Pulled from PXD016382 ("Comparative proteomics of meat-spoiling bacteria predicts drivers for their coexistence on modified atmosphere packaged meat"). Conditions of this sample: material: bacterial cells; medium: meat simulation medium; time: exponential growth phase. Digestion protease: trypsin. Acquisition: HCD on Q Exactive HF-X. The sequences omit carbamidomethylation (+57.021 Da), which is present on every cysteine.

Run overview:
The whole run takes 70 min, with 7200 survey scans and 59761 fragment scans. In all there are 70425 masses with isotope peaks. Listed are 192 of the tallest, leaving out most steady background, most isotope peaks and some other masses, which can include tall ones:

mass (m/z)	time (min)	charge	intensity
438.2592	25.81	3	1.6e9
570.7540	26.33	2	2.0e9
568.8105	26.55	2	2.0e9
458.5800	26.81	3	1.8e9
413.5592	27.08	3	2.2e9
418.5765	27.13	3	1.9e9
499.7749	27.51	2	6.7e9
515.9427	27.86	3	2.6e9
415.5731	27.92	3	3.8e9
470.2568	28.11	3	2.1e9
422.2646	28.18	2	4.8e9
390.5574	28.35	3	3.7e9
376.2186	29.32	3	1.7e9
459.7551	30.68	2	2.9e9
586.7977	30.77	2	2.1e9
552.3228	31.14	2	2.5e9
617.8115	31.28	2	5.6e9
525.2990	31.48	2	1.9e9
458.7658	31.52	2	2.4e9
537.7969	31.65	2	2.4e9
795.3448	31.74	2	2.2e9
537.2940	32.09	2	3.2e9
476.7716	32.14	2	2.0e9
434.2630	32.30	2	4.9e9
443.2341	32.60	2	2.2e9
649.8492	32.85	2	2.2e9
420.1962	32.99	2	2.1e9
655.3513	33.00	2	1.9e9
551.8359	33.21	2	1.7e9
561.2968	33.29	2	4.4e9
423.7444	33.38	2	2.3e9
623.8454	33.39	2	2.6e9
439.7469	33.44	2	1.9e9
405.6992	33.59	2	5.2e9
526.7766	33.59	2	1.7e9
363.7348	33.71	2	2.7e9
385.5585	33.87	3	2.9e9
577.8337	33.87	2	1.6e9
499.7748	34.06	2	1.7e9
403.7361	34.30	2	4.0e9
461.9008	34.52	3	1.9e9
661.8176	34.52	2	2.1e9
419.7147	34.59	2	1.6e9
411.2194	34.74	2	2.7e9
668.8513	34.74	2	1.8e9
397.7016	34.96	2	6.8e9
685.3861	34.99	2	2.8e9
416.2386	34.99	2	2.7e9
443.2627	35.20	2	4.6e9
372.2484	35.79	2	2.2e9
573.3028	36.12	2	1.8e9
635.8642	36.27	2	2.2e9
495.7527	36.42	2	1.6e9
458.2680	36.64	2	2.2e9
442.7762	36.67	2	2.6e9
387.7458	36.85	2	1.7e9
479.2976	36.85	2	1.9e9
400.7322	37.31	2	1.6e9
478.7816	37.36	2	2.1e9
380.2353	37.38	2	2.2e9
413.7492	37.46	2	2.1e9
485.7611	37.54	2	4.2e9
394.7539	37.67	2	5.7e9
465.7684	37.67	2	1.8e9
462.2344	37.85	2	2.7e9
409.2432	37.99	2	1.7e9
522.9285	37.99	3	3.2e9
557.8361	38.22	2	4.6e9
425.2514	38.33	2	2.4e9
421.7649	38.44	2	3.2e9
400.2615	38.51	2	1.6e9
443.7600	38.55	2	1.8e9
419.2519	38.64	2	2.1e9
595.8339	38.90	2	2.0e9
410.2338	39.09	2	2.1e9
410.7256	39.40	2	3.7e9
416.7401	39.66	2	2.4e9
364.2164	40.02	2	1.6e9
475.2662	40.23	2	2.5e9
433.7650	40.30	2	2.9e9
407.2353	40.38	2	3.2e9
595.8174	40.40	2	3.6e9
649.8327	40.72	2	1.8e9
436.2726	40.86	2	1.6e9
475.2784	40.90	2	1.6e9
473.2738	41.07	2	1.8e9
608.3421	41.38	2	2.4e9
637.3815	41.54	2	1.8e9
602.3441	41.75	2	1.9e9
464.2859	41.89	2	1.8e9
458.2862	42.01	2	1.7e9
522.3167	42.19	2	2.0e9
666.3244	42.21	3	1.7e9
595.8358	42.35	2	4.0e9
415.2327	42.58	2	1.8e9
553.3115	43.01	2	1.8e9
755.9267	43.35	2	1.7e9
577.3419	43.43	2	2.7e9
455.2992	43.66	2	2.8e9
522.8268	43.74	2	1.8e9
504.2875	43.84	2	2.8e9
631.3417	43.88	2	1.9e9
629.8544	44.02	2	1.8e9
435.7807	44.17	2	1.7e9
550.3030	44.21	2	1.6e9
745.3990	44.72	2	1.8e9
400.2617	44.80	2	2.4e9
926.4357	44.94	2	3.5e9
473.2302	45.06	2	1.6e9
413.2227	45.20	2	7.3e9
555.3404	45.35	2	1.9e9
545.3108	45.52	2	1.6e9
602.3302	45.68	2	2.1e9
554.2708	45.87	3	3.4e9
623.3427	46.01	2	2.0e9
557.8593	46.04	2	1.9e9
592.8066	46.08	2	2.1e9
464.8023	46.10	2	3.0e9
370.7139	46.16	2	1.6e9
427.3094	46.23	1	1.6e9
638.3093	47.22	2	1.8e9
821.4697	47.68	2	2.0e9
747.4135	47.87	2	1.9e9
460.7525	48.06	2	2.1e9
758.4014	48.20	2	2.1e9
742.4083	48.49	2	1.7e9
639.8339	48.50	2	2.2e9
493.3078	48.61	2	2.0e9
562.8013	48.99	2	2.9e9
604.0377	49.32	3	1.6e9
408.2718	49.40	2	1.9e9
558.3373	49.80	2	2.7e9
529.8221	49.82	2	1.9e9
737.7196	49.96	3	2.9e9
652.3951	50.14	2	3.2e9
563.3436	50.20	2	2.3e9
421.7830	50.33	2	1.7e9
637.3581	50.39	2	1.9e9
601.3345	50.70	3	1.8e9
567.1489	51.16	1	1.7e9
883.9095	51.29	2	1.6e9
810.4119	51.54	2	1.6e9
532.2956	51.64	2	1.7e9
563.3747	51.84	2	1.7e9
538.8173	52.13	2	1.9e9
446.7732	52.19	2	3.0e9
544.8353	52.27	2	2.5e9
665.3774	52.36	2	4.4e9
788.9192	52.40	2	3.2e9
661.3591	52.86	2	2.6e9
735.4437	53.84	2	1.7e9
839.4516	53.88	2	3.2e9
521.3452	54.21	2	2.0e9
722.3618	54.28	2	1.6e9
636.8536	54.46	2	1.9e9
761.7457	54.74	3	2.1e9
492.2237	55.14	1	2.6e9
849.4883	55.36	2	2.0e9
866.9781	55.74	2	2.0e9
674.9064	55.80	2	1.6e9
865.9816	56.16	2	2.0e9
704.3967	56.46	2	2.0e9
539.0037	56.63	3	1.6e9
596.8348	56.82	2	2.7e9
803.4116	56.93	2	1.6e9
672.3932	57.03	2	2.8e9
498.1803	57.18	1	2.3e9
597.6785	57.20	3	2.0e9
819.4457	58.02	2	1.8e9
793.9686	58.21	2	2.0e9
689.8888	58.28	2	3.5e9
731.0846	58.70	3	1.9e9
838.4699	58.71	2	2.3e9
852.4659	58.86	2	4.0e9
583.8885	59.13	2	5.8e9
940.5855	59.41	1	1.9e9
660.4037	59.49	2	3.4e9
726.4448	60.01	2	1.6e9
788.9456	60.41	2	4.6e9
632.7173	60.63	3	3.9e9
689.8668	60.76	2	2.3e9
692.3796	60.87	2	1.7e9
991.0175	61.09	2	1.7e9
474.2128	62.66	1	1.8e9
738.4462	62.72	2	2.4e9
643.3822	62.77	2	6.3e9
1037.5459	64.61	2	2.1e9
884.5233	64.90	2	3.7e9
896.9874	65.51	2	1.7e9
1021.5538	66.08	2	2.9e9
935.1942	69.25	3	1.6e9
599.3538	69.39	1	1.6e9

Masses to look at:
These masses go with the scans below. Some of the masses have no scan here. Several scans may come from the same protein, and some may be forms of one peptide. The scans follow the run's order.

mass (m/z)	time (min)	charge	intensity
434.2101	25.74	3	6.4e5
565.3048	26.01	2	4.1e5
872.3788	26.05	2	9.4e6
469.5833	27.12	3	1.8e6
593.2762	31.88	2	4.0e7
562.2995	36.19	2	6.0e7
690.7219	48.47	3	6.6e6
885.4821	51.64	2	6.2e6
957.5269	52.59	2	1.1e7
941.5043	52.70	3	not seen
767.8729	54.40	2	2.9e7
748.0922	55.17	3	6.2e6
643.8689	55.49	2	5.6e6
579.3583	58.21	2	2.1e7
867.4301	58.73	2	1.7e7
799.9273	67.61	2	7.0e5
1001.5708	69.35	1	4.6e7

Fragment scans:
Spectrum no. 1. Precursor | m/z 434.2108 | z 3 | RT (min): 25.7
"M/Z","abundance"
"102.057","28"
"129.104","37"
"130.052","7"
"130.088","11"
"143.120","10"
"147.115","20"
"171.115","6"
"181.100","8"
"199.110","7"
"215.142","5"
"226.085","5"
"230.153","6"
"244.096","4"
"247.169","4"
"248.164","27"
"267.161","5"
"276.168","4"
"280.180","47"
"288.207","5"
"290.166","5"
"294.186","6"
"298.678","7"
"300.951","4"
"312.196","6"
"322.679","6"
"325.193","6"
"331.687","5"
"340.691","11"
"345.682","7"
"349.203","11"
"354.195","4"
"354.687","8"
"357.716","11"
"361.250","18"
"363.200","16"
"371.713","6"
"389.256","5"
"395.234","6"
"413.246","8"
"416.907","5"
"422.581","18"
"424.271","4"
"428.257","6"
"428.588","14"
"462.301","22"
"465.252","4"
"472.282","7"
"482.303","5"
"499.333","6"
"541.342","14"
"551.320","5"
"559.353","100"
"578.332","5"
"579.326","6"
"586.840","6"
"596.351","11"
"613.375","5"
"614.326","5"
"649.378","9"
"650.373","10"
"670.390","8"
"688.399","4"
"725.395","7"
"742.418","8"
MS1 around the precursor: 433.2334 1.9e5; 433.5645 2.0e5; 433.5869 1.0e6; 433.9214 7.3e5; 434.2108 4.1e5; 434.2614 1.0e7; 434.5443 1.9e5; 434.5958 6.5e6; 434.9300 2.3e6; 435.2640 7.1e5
Ion assignments: no assignments
Rank 1: none found

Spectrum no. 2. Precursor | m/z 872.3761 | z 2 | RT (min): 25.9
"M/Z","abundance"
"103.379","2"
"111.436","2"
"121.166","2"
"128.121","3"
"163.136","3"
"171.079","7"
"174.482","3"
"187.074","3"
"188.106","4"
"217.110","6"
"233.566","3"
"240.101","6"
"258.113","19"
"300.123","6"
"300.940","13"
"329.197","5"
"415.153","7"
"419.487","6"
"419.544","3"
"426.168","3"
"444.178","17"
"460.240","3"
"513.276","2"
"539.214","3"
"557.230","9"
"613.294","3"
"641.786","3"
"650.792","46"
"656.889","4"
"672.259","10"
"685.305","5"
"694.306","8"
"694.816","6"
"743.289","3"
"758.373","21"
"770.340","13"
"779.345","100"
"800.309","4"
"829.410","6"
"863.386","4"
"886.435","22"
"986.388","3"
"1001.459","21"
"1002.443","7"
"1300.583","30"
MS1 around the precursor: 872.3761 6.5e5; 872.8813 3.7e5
Ion assignments: no assignments
Rank 1: no peptide assigned

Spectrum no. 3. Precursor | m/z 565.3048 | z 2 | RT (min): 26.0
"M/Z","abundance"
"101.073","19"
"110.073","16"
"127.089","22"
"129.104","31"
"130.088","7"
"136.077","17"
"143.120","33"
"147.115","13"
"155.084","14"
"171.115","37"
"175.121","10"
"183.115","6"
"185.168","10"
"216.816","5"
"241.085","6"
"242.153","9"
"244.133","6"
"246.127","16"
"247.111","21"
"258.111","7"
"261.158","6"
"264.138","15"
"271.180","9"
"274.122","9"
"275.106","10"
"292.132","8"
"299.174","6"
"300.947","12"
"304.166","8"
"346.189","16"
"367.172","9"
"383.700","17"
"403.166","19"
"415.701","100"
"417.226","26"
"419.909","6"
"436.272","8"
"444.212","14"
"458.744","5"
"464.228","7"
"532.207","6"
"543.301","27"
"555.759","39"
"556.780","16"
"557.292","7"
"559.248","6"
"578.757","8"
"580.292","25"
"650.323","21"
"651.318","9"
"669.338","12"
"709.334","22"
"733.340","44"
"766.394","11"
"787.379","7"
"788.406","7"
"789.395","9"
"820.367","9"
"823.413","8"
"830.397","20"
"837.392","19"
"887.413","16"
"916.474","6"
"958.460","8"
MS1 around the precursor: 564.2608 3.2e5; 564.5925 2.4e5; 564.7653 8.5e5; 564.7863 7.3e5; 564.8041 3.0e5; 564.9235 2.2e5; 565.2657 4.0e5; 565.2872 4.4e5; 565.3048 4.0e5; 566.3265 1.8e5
Ion assignments: no assignments
Rank 1: unknown

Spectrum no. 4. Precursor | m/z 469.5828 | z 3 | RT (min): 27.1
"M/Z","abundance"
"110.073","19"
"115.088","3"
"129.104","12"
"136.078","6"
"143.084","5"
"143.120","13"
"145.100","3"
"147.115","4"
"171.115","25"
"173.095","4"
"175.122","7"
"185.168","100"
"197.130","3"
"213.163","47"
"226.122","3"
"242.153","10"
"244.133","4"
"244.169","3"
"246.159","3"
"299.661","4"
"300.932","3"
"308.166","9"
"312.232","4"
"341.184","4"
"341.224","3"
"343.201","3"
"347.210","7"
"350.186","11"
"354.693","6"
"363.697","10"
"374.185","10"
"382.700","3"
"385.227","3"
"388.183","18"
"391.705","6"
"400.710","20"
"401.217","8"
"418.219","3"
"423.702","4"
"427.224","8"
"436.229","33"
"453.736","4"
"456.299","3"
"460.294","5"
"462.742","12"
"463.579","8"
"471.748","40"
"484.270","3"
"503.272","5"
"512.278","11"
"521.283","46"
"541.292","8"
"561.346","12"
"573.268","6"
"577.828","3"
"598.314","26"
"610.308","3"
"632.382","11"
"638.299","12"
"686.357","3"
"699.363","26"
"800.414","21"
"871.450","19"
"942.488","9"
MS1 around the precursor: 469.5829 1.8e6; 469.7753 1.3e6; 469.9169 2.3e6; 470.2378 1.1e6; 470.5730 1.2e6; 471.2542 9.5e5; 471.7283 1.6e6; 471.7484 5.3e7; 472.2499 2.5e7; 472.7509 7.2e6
Ion assignments: no assignments
Rank 1: no peptide assigned

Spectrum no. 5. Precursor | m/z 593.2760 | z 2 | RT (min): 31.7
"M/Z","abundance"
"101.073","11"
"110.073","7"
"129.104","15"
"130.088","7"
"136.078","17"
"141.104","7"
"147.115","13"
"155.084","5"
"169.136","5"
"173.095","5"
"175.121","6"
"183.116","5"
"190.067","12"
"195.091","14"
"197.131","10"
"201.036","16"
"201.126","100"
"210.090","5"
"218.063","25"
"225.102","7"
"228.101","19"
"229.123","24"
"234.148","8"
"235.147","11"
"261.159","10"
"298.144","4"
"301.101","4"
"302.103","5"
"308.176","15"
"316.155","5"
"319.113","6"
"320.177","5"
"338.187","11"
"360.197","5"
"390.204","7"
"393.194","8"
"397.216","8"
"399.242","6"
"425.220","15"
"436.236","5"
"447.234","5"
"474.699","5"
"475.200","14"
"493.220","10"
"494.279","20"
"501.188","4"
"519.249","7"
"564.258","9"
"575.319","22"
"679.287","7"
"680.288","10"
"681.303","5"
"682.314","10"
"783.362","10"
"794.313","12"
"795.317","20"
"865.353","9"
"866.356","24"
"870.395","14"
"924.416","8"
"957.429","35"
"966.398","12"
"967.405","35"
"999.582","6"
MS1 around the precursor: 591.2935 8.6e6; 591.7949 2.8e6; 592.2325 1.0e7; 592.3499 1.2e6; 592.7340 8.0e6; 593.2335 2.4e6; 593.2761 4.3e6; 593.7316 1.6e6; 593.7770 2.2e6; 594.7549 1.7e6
Ion assignments:
147.115 y1 +K
261.159 y2 +N
390.204 y3 +E
519.249 y4 +E
682.314 y5 +Y
783.362 y6 +T
870.395 y7 +S
957.429 y8 +S
229.123 b2 +DL
316.155 b3 +S
129.104 y1-H2O
130.088 y1-NH3
298.144 b3-H2O
201.126 a2
136.078 immonium Y
Rank 1: DLSSTYEENK, firm, 99%

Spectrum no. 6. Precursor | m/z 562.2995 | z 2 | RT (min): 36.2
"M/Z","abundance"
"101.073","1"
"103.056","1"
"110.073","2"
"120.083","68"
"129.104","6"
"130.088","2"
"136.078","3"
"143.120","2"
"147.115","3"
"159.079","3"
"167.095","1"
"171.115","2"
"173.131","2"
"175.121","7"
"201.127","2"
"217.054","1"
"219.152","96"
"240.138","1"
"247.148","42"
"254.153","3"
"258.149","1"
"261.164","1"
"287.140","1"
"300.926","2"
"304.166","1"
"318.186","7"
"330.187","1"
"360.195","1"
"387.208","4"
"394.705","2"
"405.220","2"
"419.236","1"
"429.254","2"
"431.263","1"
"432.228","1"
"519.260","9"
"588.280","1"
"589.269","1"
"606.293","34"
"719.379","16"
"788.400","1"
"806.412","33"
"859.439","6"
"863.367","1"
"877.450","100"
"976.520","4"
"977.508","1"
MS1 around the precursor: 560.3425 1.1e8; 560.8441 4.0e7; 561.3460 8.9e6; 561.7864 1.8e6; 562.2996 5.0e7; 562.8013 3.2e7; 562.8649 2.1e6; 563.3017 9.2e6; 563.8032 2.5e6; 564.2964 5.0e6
Ion assignments:
175.121 y1 +R
304.166 y2 +E
432.228 y3 +Q
519.260 y4 +S
606.293 y5 +S
719.379 y6 +L
360.195 y6++
806.412 y7 +S
877.450 y8 +A
976.520 y9 +V
247.148 b2 +FV
318.186 b3 +A
405.220 b4 +S
287.140 y2-NH3
588.280 y5-H2O
589.269 y5-NH3
788.400 y7-H2O
394.705 y7-H2O++
859.439 y8-H2O
387.208 b4-H2O
219.152 a2
143.120 internal-VA-CO
159.079 internal-AS
171.115 internal-VA
173.131 internal-SL-CO
201.127 internal-SL
240.138 internal-VAS-H2O
258.149 internal-VAS
101.073 immonium Q
120.083 immonium F
Rank 1: FVASLSSQER, firm, 99%

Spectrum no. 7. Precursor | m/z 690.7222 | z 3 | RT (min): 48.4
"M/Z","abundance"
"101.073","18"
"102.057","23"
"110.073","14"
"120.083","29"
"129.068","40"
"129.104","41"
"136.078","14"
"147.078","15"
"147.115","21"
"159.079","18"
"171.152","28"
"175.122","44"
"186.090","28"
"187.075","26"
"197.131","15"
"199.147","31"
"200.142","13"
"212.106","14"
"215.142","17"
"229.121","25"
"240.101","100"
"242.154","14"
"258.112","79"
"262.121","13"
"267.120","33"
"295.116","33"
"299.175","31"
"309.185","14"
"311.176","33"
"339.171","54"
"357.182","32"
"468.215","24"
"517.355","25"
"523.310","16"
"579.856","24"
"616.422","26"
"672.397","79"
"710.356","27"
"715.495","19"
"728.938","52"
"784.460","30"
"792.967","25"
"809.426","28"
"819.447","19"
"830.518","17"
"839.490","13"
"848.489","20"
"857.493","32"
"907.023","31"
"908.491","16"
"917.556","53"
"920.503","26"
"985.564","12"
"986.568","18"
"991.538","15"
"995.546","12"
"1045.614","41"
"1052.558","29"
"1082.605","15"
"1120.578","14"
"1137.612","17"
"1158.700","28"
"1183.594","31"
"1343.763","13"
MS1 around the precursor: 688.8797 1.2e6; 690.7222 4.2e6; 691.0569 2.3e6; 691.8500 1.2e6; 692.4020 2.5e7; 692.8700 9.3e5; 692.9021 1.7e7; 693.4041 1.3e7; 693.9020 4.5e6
Ion assignments:
175.122 y1 +R
517.355 y4 +TLK
616.422 y5 +V
715.495 y6 +V
830.518 y7 +D
917.556 y8 +S
1045.614 y9 +Q
523.310 y9++
1158.700 y10 +L
579.856 y10++
672.397 y12++ +GQ
728.938 y13++ +L
792.967 y14++ +Q
857.493 y15++ +E
907.023 y16++ +V
258.112 b2 +EQ
357.182 b3 +V
200.142 y3-NH3++
784.460 y14-NH3++
848.489 y15-H2O++
240.101 b2-H2O
339.171 b3-H2O
468.215 b4-H2O
102.057 a1
186.090 internal-GQ
197.131 internal-TL-H2O
215.142 internal-TL
229.121 internal-VE
242.154 internal-QL
299.175 internal-QLG
101.073 immonium Q
Rank 1: EQVEQLGQLQSDVVTLKR, firm, 99%
Probably mixed in: VVMGSVVYDGSLR, 2+, precursor 691.37. Ions: b2 199.147, y6 710.356, y7 809.426, y8 908.491, y10 1052.558, y11 1183.594

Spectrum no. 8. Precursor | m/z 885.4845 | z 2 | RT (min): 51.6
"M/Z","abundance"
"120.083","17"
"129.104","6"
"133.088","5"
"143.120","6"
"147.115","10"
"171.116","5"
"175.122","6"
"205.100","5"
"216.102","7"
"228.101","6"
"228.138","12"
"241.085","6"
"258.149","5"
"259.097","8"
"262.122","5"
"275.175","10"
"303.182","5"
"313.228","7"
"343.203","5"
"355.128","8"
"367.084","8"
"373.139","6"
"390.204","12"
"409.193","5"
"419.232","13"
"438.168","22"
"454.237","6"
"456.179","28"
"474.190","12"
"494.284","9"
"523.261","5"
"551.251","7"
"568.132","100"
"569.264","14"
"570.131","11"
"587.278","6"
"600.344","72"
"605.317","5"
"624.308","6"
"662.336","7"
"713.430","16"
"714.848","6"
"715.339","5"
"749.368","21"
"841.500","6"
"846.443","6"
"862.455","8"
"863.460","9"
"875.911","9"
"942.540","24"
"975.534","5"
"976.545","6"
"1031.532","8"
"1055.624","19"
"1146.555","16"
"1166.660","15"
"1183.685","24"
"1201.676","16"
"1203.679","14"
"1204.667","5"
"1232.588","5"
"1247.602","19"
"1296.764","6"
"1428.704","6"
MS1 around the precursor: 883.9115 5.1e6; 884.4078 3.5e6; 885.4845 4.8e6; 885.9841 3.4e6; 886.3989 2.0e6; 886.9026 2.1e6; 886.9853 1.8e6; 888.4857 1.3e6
Ion assignments:
147.115 y1 +K
275.175 y2 +Q
390.204 y3 +D
600.344 y5 +PI
713.430 y6 +L
942.540 y8 +TQ
1055.624 y9 +L
1183.685 y10 +Q
1296.764 y11 +I
259.097 b2 +EE
373.139 b3 +N
474.190 b4 +T
587.278 b5 +I
715.339 b6 +Q
129.104 y1-H2O
258.149 y2-NH3
1166.660 y10-NH3
241.085 b2-H2O
355.128 b3-H2O
456.179 b4-H2O
569.264 b5-H2O
343.203 internal-TIQ
454.237 internal-PIDQ
Rank 1: EENTIQLTQLPIDQK, firm, 99%

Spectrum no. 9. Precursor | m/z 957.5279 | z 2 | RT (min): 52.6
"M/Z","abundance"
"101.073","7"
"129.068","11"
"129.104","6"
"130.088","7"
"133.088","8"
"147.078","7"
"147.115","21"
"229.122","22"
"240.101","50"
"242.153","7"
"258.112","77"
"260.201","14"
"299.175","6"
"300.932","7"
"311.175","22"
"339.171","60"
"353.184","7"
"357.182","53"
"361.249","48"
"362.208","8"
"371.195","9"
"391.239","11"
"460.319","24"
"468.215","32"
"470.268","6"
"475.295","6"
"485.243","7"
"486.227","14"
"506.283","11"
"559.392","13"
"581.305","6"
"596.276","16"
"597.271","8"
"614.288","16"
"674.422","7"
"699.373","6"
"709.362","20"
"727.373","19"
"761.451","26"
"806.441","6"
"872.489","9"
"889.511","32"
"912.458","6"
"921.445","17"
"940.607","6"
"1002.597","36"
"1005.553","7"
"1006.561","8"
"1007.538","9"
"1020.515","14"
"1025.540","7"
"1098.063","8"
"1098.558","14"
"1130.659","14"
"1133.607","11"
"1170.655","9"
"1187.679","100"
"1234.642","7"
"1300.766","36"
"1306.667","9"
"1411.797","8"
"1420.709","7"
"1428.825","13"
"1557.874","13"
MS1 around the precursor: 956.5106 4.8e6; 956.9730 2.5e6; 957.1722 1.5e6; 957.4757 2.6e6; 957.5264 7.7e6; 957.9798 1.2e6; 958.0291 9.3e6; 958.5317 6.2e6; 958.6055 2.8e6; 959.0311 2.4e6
Relative to scan 7, the neutral mass is about 156.10 Da lighter. The peaks in common include scan 7's b2 and b3. Shifted by that mass: scan 7's y4 to 361.249 (y3 here), y5 to 460.319 (y4 here), y6 to 559.392 (y5 here), y7 to 674.422 (y6 here), y8 to 761.451 (y7 here).
Ion assignments:
147.115 y1 +K
260.201 y2 +L
361.249 y3 +T
460.319 y4 +V
559.392 y5 +V
674.422 y6 +D
761.451 y7 +S
889.511 y8 +Q
1002.597 y9 +L
1130.659 y10 +Q
1187.679 y11 +G
1300.766 y12 +L
1428.825 y13 +Q
1557.874 y14 +E
258.112 b2 +EQ
357.182 b3 +V
486.227 b4 +E
614.288 b5 +Q
727.373 b6 +L
912.458 b8 +GQ
1025.540 b9 +L
129.104 y1-H2O
130.088 y1-NH3
872.489 y8-NH3
1170.655 y11-NH3
1411.797 y13-NH3
240.101 b2-H2O
339.171 b3-H2O
468.215 b4-H2O
596.276 b5-H2O
709.362 b6-H2O
1007.538 b9-H2O
699.373 a6
229.122 internal-VE
242.153 internal-QL
299.175 internal-QLG
371.195 internal-EQL
470.268 internal-VEQL
485.243 internal-QVEQ
101.073 immonium Q
Rank 1: EQVEQLGQLQSDVVTLK, firm, 99%
Probably mixed in: GDDETYTIVGSAEADPFK, 2+, precursor 957.94. Ions: y3 391.239, y9 921.445, y10 1020.515, y11 1133.607, y12 1234.642

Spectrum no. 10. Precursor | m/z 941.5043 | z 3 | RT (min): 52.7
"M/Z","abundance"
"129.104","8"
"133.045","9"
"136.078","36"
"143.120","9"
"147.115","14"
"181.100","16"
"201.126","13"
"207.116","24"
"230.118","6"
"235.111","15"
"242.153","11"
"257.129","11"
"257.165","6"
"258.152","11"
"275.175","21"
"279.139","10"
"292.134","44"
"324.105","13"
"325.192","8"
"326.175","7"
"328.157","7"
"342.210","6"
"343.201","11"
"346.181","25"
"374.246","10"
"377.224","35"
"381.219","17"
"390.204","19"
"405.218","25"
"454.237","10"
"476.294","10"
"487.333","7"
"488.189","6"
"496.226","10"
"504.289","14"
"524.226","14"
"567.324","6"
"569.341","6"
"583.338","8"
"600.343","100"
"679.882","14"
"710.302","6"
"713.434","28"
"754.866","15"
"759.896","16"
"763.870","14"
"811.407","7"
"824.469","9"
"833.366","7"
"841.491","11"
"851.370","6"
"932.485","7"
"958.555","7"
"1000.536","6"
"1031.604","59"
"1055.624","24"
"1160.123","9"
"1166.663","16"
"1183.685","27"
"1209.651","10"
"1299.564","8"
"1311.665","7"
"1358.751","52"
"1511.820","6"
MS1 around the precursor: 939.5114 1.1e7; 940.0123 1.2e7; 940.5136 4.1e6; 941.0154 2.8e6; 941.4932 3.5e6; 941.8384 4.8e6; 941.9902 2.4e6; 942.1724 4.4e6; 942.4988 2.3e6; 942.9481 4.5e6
Against scan 8, this peptide measures about 1052.54 Da heavier. Shared peaks include that scan's y1, y2, y3, y5, y6, y9 and y10.
Ion assignments:
147.115 y1 +K
275.175 y2 +Q
390.204 y3 +D
600.343 y5 +PI
713.434 y6 +L
841.491 y7 +Q
1055.624 y9 +LT
1183.685 y10 +Q
1209.651 y21++
235.111 b2 +AY
292.134 b3 +G
405.218 b4 +I
504.289 b5 +V
811.407 b8 +SGY
763.870 b14++
129.104 y1-H2O
257.165 y2-H2O
258.152 y2-NH3
824.469 y7-NH3
1166.663 y10-NH3
583.338 y10-H2O++
754.866 b14-H2O++
207.116 a2
377.224 a4
476.294 a5
230.118 internal-TQ
242.153 internal-IQ
325.192 internal-TIQ-H2O
326.175 internal-PID
343.201 internal-TIQ
454.237 internal-PIDQ
136.078 immonium Y
Rank 1: AYGIVSGYNKEENTIQLTQLPIDQK, firm, 99%

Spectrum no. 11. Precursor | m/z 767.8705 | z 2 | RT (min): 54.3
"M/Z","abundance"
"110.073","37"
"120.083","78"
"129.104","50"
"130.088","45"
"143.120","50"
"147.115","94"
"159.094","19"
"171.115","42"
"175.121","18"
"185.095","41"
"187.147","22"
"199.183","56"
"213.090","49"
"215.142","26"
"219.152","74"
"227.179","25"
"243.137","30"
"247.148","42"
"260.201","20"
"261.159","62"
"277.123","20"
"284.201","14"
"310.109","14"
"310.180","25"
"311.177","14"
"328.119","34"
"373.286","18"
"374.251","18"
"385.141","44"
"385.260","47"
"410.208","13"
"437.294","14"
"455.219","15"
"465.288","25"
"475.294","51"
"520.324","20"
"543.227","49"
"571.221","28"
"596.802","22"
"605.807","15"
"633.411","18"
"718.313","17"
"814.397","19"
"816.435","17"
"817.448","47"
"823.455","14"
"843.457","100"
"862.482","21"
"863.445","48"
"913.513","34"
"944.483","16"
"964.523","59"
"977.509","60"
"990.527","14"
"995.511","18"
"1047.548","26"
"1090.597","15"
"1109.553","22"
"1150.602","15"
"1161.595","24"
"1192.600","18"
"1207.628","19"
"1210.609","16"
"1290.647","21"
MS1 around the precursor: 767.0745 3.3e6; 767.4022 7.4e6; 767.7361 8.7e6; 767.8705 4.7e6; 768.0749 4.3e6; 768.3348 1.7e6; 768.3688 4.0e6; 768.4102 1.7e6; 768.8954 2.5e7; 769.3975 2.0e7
Ion assignments:
147.115 y1 +K
261.159 y2 +N
475.294 y4 +TI
817.448 y7 +DQV
964.523 y8 +F
1150.602 y9 +W
1207.628 y10 +G
213.090 b2 +DP
328.119 b3 +D
385.141 b4 +G
571.221 b5 +W
129.104 y1-H2O
130.088 y1-NH3
310.109 b3-H2O
185.095 a2
543.227 a5
120.083 immonium F
159.094 immonium W
Rank 1: DPDGWFDQVTINK, firm, 99%
Probably mixed in: IITHPNFNGNTLDNDIM[Oxidation]LIK, 3+, precursor 767.07. Ions: b2 227.179, y2 260.201, y3 373.286, b4 465.288, y4 520.324, y5 633.411, b7 823.455, y7 862.482, y8 977.509, y9 1090.597

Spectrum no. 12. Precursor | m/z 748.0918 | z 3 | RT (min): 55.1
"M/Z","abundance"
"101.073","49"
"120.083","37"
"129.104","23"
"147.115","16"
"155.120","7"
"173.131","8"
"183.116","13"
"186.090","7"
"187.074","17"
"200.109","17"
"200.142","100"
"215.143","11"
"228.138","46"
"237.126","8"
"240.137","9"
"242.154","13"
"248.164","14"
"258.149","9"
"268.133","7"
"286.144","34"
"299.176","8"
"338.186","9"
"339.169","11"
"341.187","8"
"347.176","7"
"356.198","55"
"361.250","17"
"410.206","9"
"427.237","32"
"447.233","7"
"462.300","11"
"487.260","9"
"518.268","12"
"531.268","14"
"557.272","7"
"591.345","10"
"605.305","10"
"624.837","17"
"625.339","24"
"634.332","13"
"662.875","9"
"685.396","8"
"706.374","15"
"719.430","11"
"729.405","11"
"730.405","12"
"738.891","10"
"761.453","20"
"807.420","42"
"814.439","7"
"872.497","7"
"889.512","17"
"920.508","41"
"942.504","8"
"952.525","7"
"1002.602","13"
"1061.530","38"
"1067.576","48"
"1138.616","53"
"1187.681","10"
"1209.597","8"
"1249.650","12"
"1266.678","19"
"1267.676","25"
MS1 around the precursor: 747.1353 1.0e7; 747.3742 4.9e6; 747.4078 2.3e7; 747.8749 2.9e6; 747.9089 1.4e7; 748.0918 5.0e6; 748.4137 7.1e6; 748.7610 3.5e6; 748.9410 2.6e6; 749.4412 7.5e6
Against scan 9, this peptide measures about 328.21 Da heavier. Recurring here: that scan's y1, y3, y7, y8, y9 and y11. Shifted by that mass: that scan's b3 to 685.396 (b6 here), b4 to 814.439 (b7 here), b5 to 942.504 (b8 here).
Ion assignments:
147.115 y1 +K
361.250 y3 +TL
761.453 y7
889.512 y8 +Q
1002.602 y9 +L
1187.681 y11 +GQ
685.396 b6
814.439 b7 +E
942.504 b8 +Q
129.104 y1-H2O
183.116 b2-H2O
173.131 a2
101.073 immonium Q
Rank 1: SLKEQVEQLGQLQSDVVTLK, good, 90%

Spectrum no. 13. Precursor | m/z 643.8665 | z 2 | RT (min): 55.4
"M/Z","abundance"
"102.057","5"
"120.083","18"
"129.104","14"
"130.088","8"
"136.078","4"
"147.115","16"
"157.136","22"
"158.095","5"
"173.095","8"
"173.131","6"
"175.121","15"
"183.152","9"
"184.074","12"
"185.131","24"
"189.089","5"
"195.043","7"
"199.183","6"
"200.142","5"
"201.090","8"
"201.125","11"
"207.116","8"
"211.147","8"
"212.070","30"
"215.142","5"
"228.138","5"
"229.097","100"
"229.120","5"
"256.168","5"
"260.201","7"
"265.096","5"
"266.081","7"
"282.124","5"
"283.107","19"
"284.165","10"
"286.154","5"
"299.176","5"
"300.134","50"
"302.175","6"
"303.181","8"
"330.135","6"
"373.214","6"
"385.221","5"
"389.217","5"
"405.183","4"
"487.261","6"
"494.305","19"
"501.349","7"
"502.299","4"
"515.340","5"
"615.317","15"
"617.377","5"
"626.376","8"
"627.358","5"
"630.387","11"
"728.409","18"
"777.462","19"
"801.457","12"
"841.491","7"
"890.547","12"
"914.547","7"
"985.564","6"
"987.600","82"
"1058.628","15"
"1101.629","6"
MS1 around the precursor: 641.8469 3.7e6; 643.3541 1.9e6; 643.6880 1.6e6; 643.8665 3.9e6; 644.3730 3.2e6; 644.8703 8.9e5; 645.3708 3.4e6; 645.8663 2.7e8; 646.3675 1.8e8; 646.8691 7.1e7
Ion assignments:
147.115 y1 +K
260.201 y2 +I
501.349 y4 +QI
630.387 y5 +E
777.462 y6 +F
890.547 y7 +L
987.600 y8 +P
494.305 y8++
229.097 b2 +NN
300.134 b3 +A
129.104 y1-H2O
130.088 y1-NH3
212.070 b2-NH3
282.124 b3-H2O
283.107 b3-NH3
183.152 internal-PL-CO
211.147 internal-PL
405.183 internal-FEQ
487.261 internal-PLFE
728.409 internal-PLFEQI
102.057 immonium E
120.083 immonium F
Rank 1: NNAPLFEQIIK, firm, 99%

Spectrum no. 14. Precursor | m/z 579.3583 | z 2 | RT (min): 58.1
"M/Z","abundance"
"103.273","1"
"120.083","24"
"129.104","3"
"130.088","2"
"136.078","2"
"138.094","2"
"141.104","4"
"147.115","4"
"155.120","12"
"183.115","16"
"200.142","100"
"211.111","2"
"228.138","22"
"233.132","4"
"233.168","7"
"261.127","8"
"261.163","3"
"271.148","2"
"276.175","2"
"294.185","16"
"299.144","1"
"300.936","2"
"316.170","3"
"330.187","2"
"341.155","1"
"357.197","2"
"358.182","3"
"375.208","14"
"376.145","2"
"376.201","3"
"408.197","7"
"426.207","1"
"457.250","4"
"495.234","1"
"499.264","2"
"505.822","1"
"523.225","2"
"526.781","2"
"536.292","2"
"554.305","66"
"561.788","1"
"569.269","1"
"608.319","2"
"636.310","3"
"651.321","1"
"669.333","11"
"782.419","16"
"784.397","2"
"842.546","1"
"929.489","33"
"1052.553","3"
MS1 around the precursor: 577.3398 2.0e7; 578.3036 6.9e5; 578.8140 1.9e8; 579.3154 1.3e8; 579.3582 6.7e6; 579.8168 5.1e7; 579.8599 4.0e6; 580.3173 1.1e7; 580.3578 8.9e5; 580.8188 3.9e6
Ion assignments:
147.115 y1 +K
842.546 y8
505.822 y10++ +PA
316.170 b3 +FPA
130.088 y1-NH3
120.083 immonium F
Rank 1: FPAGLLIGEIK, good, 85%

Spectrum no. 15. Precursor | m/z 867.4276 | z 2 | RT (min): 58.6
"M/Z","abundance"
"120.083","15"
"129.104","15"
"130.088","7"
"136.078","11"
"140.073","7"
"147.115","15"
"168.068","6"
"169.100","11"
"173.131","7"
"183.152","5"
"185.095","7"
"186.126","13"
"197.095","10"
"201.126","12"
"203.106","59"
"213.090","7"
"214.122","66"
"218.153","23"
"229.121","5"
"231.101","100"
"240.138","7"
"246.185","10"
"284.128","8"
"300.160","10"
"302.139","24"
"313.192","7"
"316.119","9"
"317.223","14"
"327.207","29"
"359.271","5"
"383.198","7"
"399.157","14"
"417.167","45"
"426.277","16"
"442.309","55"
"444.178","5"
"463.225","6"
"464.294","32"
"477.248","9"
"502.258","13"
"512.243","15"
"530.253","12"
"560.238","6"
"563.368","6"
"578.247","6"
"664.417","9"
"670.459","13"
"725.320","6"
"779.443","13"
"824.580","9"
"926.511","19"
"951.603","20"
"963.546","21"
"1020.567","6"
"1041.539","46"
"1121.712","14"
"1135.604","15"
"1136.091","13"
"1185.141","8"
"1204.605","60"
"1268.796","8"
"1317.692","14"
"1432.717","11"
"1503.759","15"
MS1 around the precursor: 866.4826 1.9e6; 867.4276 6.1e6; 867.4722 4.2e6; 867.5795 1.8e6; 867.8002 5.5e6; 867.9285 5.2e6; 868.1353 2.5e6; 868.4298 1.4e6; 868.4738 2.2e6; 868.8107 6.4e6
Ion assignments:
147.115 y1 +K
218.153 y2 +A
317.223 y3 +V
464.294 y4 +F
563.368 y5 +V
664.417 y6 +T
779.443 y7 +D
926.511 y8 +F
1041.539 y9 +D
1204.605 y10 +Y
1317.692 y11 +L
1432.717 y12 +D
1503.759 y13 +A
231.101 b2 +TE
302.139 b3 +A
417.167 b4 +D
530.253 b5 +L
129.104 y1-H2O
130.088 y1-NH3
201.126 y2-NH3
213.090 b2-H2O
284.128 b3-H2O
399.157 b4-H2O
512.243 b5-H2O
203.106 a2
502.258 a5
229.121 internal-DL
300.160 internal-ADL
316.119 internal-EAD
463.225 internal-ADLY
120.083 immonium F
136.078 immonium Y
Rank 1: TEADLYDFDTVFVAK, firm, 99%

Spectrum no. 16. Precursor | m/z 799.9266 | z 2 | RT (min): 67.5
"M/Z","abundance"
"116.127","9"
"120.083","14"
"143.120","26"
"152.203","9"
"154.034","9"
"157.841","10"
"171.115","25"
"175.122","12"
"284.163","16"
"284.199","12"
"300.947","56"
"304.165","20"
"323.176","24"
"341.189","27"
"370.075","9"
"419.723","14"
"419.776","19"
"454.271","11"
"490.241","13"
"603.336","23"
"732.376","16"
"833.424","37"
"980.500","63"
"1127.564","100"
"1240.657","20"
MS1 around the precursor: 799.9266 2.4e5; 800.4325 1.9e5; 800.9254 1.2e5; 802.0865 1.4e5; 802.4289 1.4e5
Ion assignments:
175.122 y1 +R
304.165 y2 +E
490.241 y3 +W
603.336 y4 +L
732.376 y5 +E
833.424 y6 +T
980.500 y7 +F
1127.564 y8 +F
1240.657 y9 +L
171.115 b2 +GL
341.189 b4-H2O
454.271 b5-H2O
143.120 a2
120.083 immonium F
Rank 1: GLSTLFFTELWER, firm, 99%

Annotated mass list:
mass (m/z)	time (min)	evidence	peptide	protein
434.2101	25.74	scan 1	unlabelled	-
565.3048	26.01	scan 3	unlabelled	-
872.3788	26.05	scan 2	unlabelled	-
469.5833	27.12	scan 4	unlabelled	-
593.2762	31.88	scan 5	DLSSTYEENK	mreC
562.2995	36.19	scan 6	FVASLSSQER	Putative thiol-disulfide oxidoreductase with thioredoxin domain (YtpP) (A0A2X0RWW7)
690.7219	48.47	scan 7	EQVEQLGQLQSDVVTLKR	mreC
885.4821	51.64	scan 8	EENTIQLTQLPIDQK	mreC
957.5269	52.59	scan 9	EQVEQLGQLQSDVVTLK	mreC
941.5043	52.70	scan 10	AYGIVSGYNKEENTIQLTQLPIDQK	mreC
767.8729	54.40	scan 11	DPDGWFDQVTINK	mreC
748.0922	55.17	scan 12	SLKEQVEQLGQLQSDVVTLK	mreC
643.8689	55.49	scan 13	NNAPLFEQIIK	ytrA
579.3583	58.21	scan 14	FPAGLLIGEIK	mreC
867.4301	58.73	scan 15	TEADLYDFDTVFVAK	mreC
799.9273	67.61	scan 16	GLSTLFFTELWER	dtpT
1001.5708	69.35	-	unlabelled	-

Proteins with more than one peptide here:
- Scans 5, 7, 8, 9, 10, 11, 12, 14 and 15: 9 peptides of Cell shape-determining protein MreC (mreC, A0A1D2KDT8). These scans cover residues 68-98, 127-139, 195-219, 235-245 and 262-276 of its 283 residues.